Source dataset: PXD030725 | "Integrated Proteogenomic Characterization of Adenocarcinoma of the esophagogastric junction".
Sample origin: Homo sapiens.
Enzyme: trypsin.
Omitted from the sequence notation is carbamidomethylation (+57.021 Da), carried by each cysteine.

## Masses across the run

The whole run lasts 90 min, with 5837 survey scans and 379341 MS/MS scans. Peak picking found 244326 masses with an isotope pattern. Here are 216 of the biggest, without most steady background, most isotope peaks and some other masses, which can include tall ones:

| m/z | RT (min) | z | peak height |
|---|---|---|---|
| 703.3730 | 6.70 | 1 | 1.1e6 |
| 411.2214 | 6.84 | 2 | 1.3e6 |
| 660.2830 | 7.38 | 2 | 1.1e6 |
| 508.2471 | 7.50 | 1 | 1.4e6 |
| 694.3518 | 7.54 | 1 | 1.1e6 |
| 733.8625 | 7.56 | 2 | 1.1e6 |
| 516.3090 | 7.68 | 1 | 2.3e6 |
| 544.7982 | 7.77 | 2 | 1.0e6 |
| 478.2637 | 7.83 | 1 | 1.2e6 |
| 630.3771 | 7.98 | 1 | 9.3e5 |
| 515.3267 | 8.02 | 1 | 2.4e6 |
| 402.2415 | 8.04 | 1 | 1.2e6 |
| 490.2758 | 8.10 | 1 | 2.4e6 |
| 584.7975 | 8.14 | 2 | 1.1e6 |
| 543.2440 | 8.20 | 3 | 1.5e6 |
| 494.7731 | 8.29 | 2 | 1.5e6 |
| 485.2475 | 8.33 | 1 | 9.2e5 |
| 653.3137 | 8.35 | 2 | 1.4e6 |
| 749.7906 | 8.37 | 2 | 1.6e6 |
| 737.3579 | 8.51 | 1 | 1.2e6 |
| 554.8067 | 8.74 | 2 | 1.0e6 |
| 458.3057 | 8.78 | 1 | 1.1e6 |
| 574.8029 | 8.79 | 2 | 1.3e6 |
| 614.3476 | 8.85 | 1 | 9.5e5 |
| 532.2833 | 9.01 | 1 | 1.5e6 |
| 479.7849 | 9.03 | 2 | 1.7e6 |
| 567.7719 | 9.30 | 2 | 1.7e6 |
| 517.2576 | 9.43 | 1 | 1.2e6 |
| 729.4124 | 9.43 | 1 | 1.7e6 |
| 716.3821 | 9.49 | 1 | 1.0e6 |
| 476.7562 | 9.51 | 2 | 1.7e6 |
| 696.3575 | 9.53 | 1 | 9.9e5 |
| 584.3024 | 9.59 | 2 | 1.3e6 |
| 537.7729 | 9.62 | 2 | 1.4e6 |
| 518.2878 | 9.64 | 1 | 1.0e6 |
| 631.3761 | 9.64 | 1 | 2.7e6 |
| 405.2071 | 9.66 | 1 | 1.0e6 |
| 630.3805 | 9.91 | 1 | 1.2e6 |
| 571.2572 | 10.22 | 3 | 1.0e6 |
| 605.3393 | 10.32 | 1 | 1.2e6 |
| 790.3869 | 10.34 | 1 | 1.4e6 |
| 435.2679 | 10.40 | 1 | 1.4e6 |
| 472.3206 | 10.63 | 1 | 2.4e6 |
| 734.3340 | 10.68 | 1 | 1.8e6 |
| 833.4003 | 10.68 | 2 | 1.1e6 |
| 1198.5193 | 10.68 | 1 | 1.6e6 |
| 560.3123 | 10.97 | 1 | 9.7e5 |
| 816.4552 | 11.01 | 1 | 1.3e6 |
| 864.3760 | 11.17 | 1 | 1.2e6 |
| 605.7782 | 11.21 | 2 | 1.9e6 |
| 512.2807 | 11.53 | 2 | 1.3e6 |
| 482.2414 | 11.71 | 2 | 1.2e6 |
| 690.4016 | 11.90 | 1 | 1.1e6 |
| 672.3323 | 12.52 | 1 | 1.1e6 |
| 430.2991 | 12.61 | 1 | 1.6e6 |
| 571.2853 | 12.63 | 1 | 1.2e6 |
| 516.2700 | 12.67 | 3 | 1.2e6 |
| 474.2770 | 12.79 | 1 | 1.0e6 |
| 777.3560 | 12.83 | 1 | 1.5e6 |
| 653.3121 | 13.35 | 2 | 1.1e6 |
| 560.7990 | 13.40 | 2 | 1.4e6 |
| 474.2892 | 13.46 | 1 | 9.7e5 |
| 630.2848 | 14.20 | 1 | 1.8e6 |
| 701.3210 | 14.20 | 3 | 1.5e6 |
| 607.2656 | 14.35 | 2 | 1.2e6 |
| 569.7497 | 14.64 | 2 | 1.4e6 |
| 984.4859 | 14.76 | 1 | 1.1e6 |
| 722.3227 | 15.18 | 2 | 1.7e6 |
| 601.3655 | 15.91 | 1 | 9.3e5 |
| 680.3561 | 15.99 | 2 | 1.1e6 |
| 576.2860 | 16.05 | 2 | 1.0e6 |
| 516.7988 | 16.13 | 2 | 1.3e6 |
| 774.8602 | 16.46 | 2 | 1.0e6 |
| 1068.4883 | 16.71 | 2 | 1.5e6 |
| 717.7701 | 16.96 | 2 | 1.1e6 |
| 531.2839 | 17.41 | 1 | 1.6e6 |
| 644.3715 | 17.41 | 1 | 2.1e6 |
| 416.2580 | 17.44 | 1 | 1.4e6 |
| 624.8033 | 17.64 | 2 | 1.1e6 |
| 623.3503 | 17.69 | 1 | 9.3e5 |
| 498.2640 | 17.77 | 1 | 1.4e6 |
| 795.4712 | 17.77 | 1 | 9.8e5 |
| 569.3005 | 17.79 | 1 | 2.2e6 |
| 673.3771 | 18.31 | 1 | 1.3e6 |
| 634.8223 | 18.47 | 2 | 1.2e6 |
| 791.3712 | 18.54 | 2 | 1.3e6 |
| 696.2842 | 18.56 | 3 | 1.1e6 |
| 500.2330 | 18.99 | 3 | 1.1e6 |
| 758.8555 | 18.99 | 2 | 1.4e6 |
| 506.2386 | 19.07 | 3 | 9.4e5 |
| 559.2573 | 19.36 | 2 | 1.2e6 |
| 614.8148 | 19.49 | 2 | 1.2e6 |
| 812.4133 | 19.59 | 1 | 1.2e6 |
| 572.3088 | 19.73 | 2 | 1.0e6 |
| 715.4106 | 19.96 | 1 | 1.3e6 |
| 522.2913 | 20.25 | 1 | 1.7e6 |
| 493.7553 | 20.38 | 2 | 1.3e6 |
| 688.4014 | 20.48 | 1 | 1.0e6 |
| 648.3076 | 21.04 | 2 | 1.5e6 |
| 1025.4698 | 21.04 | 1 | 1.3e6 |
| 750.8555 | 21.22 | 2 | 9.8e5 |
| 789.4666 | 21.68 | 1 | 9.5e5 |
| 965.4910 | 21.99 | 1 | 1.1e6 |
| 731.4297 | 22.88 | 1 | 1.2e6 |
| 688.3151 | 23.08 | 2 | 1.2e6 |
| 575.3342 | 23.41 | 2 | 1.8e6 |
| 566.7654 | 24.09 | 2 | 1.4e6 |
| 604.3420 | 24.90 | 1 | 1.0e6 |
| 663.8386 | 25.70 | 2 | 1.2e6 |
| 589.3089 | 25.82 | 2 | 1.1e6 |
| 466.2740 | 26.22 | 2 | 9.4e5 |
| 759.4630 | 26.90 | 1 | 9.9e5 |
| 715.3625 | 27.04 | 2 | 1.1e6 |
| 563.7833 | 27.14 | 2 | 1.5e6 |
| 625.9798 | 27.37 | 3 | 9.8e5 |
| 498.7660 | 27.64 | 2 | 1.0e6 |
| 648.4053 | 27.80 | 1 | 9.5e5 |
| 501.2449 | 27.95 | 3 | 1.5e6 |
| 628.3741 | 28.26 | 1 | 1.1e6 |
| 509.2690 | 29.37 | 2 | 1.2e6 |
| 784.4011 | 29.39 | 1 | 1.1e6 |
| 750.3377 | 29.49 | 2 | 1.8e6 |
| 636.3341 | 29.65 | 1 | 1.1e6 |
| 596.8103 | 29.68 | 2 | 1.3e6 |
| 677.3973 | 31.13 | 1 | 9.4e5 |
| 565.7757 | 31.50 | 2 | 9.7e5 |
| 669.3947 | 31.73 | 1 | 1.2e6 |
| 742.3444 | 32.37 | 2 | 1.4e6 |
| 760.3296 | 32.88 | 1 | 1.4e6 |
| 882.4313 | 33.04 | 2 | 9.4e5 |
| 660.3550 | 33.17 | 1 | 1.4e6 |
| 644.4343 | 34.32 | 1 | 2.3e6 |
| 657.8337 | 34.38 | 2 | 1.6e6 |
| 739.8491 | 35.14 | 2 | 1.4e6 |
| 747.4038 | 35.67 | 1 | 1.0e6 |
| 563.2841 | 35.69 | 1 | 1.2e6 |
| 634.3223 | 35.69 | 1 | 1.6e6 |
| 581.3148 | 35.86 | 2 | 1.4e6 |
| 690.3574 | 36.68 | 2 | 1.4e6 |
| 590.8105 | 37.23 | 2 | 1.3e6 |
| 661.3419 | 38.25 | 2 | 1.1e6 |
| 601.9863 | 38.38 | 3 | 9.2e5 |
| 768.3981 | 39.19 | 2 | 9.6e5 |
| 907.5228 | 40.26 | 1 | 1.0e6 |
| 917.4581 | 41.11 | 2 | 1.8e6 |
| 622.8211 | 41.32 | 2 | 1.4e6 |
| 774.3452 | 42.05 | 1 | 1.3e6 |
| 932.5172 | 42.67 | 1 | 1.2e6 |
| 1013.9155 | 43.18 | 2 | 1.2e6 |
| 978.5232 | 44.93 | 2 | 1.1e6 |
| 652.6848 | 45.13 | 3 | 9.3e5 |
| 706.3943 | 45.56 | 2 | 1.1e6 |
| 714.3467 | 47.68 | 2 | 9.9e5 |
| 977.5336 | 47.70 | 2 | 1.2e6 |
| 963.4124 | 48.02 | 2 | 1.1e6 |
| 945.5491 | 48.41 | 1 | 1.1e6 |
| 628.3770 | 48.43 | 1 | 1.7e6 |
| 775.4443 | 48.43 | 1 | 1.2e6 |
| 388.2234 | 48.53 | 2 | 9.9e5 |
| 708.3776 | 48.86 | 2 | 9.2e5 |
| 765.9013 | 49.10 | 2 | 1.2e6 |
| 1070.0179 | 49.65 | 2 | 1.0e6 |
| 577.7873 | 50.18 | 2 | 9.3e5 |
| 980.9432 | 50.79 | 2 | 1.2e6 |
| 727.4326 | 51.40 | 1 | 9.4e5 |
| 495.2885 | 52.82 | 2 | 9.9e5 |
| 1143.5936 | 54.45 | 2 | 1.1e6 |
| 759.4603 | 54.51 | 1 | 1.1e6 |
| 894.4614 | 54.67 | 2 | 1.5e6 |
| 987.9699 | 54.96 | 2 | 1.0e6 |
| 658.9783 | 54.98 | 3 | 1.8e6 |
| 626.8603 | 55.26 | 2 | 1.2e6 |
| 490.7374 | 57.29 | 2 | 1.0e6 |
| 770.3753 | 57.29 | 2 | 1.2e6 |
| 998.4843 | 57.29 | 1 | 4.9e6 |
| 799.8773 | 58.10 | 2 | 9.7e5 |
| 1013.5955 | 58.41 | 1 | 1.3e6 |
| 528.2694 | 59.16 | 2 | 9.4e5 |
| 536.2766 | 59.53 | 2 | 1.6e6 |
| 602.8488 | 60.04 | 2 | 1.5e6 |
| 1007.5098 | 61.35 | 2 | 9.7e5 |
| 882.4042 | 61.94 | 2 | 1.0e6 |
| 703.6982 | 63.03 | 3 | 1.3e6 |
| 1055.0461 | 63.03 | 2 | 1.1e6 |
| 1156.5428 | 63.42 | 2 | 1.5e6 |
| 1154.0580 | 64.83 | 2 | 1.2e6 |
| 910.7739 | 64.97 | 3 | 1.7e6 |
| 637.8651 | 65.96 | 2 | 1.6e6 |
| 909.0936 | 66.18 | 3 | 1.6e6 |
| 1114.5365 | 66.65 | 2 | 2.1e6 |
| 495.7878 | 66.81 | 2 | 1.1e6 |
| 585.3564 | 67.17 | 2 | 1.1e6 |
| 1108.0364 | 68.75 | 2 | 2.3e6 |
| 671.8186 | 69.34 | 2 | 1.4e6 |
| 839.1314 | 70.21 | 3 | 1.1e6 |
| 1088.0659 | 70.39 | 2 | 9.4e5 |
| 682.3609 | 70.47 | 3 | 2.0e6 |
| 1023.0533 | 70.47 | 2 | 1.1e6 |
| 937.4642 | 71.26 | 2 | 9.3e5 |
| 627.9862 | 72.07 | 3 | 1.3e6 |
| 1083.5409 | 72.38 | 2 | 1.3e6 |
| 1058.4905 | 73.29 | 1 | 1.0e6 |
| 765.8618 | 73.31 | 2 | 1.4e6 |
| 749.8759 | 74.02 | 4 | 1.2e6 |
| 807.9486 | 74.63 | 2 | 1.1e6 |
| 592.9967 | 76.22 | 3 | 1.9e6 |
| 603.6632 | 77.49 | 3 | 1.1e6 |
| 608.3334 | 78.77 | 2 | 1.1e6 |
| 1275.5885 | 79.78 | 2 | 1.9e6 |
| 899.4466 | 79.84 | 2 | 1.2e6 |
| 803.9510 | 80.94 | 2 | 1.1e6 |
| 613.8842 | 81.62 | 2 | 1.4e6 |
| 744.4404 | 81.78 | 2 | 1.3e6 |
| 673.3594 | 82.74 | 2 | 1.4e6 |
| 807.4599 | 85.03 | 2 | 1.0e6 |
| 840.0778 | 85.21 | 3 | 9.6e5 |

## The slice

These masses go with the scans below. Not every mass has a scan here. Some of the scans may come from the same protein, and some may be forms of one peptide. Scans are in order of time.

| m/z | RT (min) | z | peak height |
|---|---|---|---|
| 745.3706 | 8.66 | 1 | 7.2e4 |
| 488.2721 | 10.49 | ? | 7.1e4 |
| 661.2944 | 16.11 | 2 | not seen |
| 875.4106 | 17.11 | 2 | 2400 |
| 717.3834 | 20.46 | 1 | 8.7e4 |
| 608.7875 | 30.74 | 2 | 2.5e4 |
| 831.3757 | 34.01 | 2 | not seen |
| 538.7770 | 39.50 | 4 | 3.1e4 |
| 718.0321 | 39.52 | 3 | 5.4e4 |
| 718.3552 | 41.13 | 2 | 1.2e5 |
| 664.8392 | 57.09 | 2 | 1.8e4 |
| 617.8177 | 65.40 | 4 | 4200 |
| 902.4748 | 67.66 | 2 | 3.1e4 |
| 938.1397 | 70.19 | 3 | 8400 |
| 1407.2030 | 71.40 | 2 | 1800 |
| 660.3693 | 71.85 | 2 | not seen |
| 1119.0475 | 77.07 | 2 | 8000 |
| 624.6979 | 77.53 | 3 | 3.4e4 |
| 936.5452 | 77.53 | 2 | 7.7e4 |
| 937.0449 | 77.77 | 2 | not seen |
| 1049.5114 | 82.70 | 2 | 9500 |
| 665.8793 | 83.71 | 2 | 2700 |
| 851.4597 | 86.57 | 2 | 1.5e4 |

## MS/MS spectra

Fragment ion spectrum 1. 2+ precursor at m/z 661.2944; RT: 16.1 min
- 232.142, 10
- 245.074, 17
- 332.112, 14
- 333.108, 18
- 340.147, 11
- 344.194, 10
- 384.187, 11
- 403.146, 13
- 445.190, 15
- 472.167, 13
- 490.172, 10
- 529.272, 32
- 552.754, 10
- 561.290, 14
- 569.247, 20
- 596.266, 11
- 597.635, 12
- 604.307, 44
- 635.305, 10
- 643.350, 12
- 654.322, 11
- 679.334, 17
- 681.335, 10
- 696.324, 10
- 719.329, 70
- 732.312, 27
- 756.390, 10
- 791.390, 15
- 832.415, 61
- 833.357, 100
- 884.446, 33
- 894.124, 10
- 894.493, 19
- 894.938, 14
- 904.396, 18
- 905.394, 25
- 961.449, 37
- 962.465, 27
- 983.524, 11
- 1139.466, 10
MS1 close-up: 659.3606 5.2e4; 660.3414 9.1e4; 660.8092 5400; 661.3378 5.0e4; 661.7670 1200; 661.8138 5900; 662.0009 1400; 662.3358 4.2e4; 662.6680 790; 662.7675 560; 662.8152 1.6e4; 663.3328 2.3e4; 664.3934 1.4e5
Candidate: SASDELDDSQVR (90%)
Fragment annotation:
403.146  int. ASDE
445.190  int. SDEL
472.167  b5-H2O
490.172  b5
604.307  y5
719.329  y6
832.415  y7
961.449  y8

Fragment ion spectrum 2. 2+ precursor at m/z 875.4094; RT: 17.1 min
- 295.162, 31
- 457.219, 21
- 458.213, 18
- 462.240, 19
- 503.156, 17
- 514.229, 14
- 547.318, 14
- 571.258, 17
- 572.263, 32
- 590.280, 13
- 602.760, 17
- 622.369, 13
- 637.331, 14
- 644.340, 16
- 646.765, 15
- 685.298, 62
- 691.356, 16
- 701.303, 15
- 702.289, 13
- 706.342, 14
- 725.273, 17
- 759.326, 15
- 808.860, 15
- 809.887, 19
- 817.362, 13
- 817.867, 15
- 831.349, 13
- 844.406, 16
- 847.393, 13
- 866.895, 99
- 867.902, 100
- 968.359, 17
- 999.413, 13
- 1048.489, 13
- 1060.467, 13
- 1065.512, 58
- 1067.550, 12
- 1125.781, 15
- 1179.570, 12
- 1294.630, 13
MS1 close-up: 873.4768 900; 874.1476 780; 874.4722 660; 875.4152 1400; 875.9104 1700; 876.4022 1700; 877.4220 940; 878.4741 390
Candidate: GHVYNNPNYGSSELAK (90%)
Fragment annotation:
457.219  b4
571.258  b5
590.280  y11++
685.298  b6
691.356  y7
866.895  prec-NH3++
1048.489  y10-NH3
1065.512  y10
1179.570  y11

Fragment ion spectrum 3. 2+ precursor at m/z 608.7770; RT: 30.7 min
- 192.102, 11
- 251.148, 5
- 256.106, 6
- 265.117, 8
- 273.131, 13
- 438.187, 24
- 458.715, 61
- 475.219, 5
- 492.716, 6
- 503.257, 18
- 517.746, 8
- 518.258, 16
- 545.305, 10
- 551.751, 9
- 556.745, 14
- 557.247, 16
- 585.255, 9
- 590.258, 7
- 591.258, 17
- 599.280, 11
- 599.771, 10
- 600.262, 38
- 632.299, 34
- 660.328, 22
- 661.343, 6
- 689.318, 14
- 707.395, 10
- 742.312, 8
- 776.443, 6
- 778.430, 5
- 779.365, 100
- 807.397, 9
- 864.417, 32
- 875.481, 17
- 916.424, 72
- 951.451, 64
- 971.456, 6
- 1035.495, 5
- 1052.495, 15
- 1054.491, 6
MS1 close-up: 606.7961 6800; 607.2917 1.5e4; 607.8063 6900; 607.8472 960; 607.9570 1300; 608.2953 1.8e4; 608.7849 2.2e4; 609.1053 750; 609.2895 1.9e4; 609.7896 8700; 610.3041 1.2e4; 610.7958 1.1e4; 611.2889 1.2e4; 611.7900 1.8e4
Candidate: NWHFEVNDR (99%)
Fragment annotation:
273.131  a2
438.187  b3
458.715  y7++
503.257  y4
551.751  y8++
585.255  b4
599.771  prec-H2O++
600.262  prec-NH3++
632.299  y5
779.365  y6
916.424  y7

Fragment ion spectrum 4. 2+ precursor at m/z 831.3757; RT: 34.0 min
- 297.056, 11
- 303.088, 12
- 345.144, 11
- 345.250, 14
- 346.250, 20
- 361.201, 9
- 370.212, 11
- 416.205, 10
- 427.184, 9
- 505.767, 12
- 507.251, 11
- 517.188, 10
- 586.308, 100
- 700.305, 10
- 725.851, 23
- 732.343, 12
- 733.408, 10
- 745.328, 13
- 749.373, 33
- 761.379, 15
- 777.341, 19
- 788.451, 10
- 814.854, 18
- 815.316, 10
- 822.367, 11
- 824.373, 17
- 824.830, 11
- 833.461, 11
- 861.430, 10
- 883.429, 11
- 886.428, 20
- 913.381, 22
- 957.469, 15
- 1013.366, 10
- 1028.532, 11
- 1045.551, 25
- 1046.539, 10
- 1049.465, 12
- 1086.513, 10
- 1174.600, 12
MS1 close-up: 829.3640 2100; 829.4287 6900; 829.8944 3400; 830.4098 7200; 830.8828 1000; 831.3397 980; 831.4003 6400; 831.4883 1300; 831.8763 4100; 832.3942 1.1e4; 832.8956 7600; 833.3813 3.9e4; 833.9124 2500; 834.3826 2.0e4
Candidate: GGGFEQEAHYPQWR (90%)
Fragment annotation:
361.201  y2
586.308  y4
732.343  y5-NH3
749.373  y5
822.367  prec-H2O++
886.428  y6
913.381  b9
957.469  y7
1086.513  y8

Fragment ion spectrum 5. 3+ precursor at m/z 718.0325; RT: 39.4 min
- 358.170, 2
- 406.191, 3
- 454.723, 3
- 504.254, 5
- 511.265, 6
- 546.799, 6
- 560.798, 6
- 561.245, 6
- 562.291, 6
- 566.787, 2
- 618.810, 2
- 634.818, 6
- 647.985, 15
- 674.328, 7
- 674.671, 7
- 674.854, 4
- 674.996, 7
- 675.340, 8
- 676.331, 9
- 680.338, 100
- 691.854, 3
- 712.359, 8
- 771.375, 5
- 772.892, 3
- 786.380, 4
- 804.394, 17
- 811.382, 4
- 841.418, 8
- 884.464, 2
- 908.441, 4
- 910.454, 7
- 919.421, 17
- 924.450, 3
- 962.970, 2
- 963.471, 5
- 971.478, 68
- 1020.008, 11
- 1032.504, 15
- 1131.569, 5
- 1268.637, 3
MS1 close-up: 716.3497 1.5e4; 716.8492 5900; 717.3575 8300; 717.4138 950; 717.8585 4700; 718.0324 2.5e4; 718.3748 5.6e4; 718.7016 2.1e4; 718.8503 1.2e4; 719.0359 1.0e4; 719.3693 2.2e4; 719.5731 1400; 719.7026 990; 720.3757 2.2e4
Candidate: IPPYHYIHVLDQNSNVSR (99%)
Fragment annotation:
511.265  b8++
560.798  b9++
561.245  int. PYHY
562.291  y5
634.818  y11++
647.985  y16+++
674.328  int. PYHYI
674.854  b11++
676.331  y6
680.338  y17+++
712.359  prec-NH3+++
771.375  b6
772.892  y13++
786.380  y7-H2O
804.394  y7
811.382  int. PYHYIH
841.418  y14++
884.464  b7
919.421  y8
962.970  y16-NH3++
963.471  y16-NH3++ isotope
971.478  y16++
1020.008  y17++
1032.504  y9
1131.569  y10
1268.637  y11

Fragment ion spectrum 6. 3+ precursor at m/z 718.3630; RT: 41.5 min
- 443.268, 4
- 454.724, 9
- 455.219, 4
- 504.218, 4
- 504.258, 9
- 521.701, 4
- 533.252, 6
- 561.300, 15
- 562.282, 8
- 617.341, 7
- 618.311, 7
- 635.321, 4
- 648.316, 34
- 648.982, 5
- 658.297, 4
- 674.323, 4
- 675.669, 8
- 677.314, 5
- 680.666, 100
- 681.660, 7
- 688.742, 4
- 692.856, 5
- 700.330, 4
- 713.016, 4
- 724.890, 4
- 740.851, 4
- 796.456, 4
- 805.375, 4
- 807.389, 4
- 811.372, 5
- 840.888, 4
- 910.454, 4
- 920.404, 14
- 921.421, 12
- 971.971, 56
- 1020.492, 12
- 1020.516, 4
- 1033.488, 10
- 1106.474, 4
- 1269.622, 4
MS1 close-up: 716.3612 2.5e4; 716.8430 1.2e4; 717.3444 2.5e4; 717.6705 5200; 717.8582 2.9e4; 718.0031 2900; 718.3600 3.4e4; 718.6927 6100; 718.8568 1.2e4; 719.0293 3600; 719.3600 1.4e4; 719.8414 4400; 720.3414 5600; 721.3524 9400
Compared with scan 5, this peptide measures about 0.99 Da heavier. Shifted by that mass: scan 5's y6 to 677.314, y7 to 805.375, y8 to 920.404, y9 to 1033.488, y11 to 1269.622.
Candidate: IPPYHYIHVLDQN[Deamidated]SNVSR (75%); or IPPYHYIHVLDQNSN[Deamidated]VSR (15%)
The peaks do not settle the modification site.
Fragment annotation, taking the likeliest candidate:
617.341  b10++
635.321  y11++
648.316  y16+++
658.297  int. PPYHY
674.323  int. PYHYI
677.314  y6
680.666  y17+++
805.375  y7
920.404  y8
971.971  y16++
1020.492  y17++
1033.488  y9
1269.622  y11

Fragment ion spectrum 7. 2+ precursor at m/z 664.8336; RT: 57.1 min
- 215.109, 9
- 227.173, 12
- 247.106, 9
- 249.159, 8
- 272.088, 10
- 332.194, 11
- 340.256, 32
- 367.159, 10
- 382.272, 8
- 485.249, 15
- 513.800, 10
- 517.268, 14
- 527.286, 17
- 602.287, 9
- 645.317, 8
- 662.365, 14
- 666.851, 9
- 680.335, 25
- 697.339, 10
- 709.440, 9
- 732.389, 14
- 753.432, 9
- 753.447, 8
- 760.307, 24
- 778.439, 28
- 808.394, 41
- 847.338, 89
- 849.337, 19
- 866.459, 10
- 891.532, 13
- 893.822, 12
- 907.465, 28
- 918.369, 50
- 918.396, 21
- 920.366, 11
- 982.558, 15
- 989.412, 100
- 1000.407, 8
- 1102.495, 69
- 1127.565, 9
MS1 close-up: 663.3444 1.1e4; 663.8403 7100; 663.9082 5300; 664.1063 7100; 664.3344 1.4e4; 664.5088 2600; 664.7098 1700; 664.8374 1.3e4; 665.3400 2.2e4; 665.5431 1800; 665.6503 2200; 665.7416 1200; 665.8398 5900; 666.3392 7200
Candidate: ILLAASCDYFR (99%)
Fragment annotation:
227.173  b2
340.256  b3
485.249  y3
760.307  y5
847.338  y6
918.369  y7
989.412  y8
1102.495  y9
Probably mixed in: GFAFVQYVNER (2+), giving y4 517.268, y5 680.335, y6 808.394, y7 907.465

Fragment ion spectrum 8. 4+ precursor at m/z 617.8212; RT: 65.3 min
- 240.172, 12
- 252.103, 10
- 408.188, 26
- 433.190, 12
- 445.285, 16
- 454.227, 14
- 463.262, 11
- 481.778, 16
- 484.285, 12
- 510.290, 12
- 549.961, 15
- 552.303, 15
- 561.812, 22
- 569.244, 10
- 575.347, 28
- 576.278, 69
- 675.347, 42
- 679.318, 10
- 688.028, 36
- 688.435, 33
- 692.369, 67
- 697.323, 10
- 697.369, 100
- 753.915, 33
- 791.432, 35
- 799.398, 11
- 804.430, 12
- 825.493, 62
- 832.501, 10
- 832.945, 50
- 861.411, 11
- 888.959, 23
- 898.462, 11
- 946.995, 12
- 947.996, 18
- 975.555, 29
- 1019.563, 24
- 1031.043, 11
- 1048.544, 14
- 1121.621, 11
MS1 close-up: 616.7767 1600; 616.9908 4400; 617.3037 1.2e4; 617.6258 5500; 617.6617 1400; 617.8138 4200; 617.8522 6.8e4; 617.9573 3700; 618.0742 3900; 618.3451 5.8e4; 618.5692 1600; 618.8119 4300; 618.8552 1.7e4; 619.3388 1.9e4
Candidate: PFYPAVEGTLCLTGHHLILSSR (99%)
Fragment annotation:
408.188  b3
433.190  int. TGHH
454.227  int. PAVEG
481.778  y8++
510.290  y9++
552.303  y10-NH3++
575.347  y5
576.278  b5
675.347  b6
688.435  y6
697.369  y12++
753.915  y13++
804.430  y14++
825.493  y7
832.945  y15++
861.411  b8
888.959  y16-NH3++
946.995  y17++
1019.563  y9
1031.043  y19++

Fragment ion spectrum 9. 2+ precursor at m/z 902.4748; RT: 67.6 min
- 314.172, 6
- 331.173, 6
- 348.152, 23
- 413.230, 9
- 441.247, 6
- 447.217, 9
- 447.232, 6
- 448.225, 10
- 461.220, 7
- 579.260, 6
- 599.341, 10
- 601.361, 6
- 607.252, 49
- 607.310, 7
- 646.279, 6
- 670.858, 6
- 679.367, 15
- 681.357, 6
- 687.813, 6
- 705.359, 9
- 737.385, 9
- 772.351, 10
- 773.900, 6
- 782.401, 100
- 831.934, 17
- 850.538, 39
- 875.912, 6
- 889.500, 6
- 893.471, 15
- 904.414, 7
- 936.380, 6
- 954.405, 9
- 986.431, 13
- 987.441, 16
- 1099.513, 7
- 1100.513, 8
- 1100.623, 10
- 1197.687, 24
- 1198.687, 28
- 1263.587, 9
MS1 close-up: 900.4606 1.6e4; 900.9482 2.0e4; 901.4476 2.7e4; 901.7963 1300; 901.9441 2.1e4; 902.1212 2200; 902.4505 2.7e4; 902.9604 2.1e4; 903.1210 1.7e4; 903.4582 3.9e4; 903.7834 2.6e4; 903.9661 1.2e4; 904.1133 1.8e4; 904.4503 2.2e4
Candidate: EFAVCPSYPPIVTVPK (90%)
Fragment annotation:
348.152  b3
447.217  b4
579.260  a5
599.341  y11++
607.252  b5
670.858  y12-NH3++
679.367  y12++
850.538  y8
893.471  prec-H2O++
936.380  b8-H2O
954.405  b8
1100.623  y10
1197.687  y11
1198.687  y11 isotope

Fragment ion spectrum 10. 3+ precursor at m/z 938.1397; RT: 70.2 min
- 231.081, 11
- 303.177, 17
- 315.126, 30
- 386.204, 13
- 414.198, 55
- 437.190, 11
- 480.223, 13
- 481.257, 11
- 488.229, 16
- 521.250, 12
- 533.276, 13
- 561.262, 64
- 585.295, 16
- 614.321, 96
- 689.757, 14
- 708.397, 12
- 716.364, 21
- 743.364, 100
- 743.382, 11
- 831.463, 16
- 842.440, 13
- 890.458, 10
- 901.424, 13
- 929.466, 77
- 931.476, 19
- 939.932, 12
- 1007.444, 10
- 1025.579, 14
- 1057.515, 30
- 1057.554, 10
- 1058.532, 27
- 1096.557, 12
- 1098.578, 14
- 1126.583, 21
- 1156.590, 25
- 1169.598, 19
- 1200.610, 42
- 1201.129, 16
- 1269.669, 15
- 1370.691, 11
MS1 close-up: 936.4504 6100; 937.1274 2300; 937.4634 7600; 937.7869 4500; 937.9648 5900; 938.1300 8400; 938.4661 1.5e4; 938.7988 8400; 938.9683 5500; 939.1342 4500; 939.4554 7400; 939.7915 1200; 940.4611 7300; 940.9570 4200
Candidate: DQAVFPQNGLVVSSVDVQSVEPVDQR (90%)
Fragment annotation:
303.177  y2
315.126  b3
386.204  a4
414.198  b4
561.262  b5
614.321  y5
743.364  y6
842.440  y7
929.466  y8
1057.515  y9
1126.583  y21++
1156.590  y10
1169.598  b11
1370.691  y12

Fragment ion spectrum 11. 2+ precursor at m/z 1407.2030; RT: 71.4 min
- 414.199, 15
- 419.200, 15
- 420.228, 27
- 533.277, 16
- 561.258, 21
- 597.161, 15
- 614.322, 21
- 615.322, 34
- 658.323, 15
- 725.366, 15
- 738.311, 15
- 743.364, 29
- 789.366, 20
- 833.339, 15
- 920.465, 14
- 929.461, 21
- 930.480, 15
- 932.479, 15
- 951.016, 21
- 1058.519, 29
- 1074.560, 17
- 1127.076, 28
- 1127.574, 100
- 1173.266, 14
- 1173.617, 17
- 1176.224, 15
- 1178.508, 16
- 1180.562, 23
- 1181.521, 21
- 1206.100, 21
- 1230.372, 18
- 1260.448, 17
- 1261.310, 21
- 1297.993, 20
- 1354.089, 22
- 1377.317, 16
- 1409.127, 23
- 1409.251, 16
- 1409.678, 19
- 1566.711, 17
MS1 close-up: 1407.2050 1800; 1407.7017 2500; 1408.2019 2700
Candidate: DQAVFPQN[Deamidated]GLVVSSVDVQSVEPVDQR (35%); or DQAVFPQNGLVVSSVDVQ[Deamidated]SVEPVDQR (15%); or DQAVFPQNGLVVSSVDVQSVEPVDQR at M+1 (5%)
Fragment annotation, taking the likeliest candidate:
414.199  b4
561.258  b5
614.322  y5
658.323  b6
725.366  y6-H2O
743.364  y6
929.461  y8
1127.076  y21++

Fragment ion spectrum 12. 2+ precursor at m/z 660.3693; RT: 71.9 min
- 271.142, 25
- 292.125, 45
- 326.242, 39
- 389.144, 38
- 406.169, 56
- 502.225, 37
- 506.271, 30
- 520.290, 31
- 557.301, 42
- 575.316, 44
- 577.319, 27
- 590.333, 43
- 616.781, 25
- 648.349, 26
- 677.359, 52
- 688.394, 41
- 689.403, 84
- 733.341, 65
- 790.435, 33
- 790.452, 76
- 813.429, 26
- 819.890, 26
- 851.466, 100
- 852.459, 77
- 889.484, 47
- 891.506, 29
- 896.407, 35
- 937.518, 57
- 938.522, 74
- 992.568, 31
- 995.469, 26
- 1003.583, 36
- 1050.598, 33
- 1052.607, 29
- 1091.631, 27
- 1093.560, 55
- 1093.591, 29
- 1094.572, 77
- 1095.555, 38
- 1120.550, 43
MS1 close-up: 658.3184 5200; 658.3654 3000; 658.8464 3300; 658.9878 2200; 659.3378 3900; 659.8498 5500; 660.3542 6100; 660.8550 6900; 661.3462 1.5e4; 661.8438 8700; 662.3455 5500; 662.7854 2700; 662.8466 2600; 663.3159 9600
Candidate: LINQYIEWLK (90%)
Fragment annotation:
557.301  y4-H2O
575.316  y4
688.394  y5
851.466  y6
1093.560  y8
Probably mixed in: AAQLFLCSLGLK (2+), giving b3 271.142, y7 790.452, y8 937.518, y9 1050.598

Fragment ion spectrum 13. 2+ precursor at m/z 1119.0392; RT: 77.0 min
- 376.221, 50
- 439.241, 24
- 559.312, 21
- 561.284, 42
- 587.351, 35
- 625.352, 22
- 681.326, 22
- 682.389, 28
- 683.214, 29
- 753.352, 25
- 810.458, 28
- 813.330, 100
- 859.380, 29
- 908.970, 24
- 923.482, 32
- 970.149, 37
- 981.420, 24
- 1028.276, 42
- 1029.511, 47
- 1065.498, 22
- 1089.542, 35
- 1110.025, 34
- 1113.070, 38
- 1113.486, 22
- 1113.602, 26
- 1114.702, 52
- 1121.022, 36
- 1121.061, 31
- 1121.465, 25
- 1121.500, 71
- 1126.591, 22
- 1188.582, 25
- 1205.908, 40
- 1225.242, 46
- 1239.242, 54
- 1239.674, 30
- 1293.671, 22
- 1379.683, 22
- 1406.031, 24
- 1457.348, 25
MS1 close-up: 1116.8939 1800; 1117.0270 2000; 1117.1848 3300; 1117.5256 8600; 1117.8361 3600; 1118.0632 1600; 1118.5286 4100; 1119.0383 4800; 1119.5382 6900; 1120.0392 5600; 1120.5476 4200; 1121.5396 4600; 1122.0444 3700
Candidate: [Gln->pyro-Glu]-QDNTEELWLLHSNIDAIDK (60%); or ELEYCKRNLEQENQNLR at M+1 (10%)
More than one sequence is compatible with the scan.
Fragment annotation, taking the likeliest candidate:
561.284  y5
683.214  b6-NH3
813.330  b7
1110.025  prec-H2O++

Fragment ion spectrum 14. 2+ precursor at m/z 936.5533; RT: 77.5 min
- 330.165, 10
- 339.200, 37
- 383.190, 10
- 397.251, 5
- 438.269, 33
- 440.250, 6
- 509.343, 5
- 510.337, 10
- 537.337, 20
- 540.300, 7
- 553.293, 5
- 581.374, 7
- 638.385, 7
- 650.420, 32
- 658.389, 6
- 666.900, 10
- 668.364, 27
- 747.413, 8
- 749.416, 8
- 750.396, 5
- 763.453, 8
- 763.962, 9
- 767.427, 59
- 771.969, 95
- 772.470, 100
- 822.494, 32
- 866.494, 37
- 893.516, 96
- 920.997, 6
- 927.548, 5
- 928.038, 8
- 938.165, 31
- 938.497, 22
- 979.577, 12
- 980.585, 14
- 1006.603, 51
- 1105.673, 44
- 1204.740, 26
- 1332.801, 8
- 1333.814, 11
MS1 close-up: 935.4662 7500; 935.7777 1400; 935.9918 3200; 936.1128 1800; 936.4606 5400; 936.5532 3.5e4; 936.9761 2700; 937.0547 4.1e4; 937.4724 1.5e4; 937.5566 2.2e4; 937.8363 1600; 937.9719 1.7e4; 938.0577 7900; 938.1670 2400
Candidate: DITPLQVVLPNTALHLK (99%)
Fragment annotation:
330.165  b3
339.200  int. PLQ
397.251  y3
438.269  int. PLQV
440.250  int. TPLQ
510.337  y4
537.337  int. PLQVV
540.300  b5
581.374  y5
650.420  int. PLQVVL
658.389  y12-NH3++
666.900  y12++
668.364  b6
749.416  b7-H2O
750.396  b7-NH3
763.453  y14-NH3++
763.962  y14-NH3++ isotope
767.427  b7
771.969  y14++
772.470  y14++ isotope
822.494  y15++
866.494  b8
893.516  y8
927.548  prec-H2O++
928.038  prec-NH3++
979.577  b9
980.585  b9 isotope
1006.603  y9
1105.673  y10
1204.740  y11
1332.801  y12
1333.814  y12 isotope

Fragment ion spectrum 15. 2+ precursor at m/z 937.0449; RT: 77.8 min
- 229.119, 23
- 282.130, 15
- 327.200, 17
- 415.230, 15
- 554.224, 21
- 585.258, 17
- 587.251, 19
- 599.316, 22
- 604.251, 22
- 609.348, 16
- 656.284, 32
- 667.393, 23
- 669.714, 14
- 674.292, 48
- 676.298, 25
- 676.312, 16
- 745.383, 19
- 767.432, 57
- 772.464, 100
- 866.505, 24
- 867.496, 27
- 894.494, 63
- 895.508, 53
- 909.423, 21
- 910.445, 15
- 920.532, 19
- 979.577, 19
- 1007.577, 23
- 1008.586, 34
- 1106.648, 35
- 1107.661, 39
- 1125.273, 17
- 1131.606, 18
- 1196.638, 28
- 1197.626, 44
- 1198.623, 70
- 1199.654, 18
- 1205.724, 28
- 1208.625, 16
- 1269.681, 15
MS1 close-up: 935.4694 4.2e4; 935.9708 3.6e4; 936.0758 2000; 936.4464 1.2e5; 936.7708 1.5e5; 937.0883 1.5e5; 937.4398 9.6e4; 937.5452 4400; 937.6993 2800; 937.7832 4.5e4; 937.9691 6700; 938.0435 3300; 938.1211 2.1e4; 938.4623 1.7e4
Compared with scan 14, the neutral mass is about 0.98 Da heavier. The peaks in common include scan 14's b7, b8 and b9. Moved by the same mass, divided by the ion's charge: that scan's y8 to 894.494, y9 to 1007.577, y10 to 1106.648, y11 to 1205.724, y12++ to 667.393.
Candidate: DITPLQVVLPN[Deamidated]TALHLK (60%)
Fragment annotation:
229.119  b2
327.200  int. QVV
667.393  y12++
767.432  b7
772.464  y14++
866.505  b8
894.494  y8
979.577  b9
1007.577  y9
1106.648  y10
1107.661  y10 isotope
1205.724  y11

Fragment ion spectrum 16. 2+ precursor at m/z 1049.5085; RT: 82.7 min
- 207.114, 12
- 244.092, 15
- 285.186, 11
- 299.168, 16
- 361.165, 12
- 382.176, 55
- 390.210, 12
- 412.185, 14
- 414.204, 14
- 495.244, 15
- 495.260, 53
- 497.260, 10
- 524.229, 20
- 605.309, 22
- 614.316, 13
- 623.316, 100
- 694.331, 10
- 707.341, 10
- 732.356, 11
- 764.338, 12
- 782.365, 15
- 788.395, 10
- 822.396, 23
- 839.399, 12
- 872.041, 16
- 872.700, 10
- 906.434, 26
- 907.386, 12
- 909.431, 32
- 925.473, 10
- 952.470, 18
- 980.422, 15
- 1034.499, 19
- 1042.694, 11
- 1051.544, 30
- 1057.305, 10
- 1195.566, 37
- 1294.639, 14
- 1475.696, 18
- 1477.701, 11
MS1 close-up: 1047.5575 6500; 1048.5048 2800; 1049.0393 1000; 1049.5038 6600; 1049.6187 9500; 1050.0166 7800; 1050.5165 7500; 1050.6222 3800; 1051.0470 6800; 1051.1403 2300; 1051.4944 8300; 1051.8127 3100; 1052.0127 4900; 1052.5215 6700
Candidate: SFFLQPGEQLEQGIQDVY (90%)
Fragment annotation:
207.114  a2
244.092  int. QD
299.168  int. QGI
382.176  b3
495.260  b4
524.229  y4
605.309  b5-H2O
623.316  b5
694.331  y6
822.396  y7
906.434  b8
1034.499  b9
1475.696  y13

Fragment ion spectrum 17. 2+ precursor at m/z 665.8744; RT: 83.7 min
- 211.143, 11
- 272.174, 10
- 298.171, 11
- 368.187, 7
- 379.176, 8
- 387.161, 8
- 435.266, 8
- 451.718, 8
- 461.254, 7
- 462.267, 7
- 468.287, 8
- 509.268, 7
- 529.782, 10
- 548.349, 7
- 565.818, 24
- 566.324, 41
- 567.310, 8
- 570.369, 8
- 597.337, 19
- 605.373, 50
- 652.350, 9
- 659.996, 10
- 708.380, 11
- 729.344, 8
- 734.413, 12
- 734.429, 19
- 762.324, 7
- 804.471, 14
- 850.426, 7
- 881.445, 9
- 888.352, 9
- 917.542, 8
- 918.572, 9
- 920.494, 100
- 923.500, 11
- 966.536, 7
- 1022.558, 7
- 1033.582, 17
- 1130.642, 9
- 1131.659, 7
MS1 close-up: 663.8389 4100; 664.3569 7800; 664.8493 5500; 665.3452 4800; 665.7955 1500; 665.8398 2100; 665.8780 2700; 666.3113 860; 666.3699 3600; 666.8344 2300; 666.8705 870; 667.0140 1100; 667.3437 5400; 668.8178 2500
Candidate: SLPLWEGIFLR (99%)
Fragment annotation:
211.143  int. LP
298.171  b3
435.266  y3
548.349  y4
565.818  y9++
597.337  b5
605.373  y5
708.380  b6-H2O
734.413  y6
920.494  y7
1033.582  y8
1130.642  y9

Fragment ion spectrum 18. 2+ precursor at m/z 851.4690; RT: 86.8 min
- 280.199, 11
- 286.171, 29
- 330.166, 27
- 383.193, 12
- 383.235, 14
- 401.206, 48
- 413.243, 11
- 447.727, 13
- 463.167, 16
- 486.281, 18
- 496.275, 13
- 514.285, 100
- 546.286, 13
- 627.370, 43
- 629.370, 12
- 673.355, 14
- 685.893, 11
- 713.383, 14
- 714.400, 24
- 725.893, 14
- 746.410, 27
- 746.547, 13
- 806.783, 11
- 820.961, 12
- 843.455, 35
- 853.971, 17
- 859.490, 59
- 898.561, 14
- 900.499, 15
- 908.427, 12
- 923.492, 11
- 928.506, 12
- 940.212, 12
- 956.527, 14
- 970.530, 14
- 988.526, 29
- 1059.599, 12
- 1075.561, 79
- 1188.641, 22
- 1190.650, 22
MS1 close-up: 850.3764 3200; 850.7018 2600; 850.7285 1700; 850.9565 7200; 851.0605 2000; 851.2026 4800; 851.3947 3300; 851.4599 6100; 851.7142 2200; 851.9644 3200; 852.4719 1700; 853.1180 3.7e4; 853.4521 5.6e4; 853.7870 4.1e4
Candidate: AITDLISELSLLEER (99%)
Fragment annotation:
286.171  b3
330.166  int. ITD
383.193  b4-H2O
401.206  b4
496.275  b5-H2O
514.285  b5
546.286  y4
627.370  b6
714.400  b7
746.410  y6
859.490  y7
956.527  b9
988.526  y8
1075.561  y9
1188.641  y10

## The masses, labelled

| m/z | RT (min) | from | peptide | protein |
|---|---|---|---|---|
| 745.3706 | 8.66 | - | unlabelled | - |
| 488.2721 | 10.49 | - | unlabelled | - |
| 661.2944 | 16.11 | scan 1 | SASDELDDSQVR | VPS28 |
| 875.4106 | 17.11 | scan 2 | GHVYNNPNYGSSELAK | AADAC |
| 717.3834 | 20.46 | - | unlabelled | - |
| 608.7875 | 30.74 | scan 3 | NWHFEVNDR | MVP |
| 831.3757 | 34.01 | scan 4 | GGGFEQEAHYPQWR | MTMR9 |
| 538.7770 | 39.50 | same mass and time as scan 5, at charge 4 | IPPYHYIHVLDQNSNVSR | MVP |
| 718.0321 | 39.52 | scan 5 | IPPYHYIHVLDQNSNVSR | MVP |
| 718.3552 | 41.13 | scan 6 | IPPYHYIHVLDQN[Deamidated]SNVSR (site uncertain) | MVP |
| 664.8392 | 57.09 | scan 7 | ILLAASCDYFR | KLHL22 |
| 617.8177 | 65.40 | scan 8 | PFYPAVEGTLCLTGHHLILSSR | MTMR9 |
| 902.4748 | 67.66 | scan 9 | EFAVCPSYPPIVTVPK | MTMR9 |
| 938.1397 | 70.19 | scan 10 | DQAVFPQNGLVVSSVDVQSVEPVDQR | MVP |
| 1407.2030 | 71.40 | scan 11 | DQAVFPQN[Deamidated]GLVVSSVDVQSVEPVDQR (only a guess) | MVP, if the peptide is right |
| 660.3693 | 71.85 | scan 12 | LINQYIEWLK | AADAC |
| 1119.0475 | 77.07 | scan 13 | [Gln->pyro-Glu]-QDNTEELWLLHSNIDAIDK (uncertain) | MTMR9, if the peptide is right |
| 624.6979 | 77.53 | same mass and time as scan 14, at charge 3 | DITPLQVVLPNTALHLK | MVP |
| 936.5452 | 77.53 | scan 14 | DITPLQVVLPNTALHLK | MVP |
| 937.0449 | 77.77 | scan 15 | DITPLQVVLPN[Deamidated]TALHLK (uncertain) | MVP, if the peptide is right |
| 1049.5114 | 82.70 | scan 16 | SFFLQPGEQLEQGIQDVY | MVP |
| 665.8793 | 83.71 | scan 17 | SLPLWEGIFLR | MTMR9 |
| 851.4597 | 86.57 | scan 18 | AITDLISELSLLEER | POLR2J3 (or a close relative) |

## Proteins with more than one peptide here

- Scans 2 and 12: 2 peptides of Arylacetamide deacetylase (AADAC, P22760). These scans cover residues 294-309 and 387-396 of its 399 residues.
- Scans 3, 5, 6, 10, 14 and 16: 5 peptides of Major vault protein (MVP, Q14764). These scans cover residues 10-27, 108-124, 307-324, 544-552 and 624-649 of its 893 residues. Scans 11 and 15 may belong here too.
- Scans 4, 8, 9 and 17: 4 peptides of Myotubularin-related protein 9 (MTMR9, Q96QG7). These scans cover residues 20-41, 151-166, 249-262 and 490-500 of its 549 residues. Scan 13 may belong here too.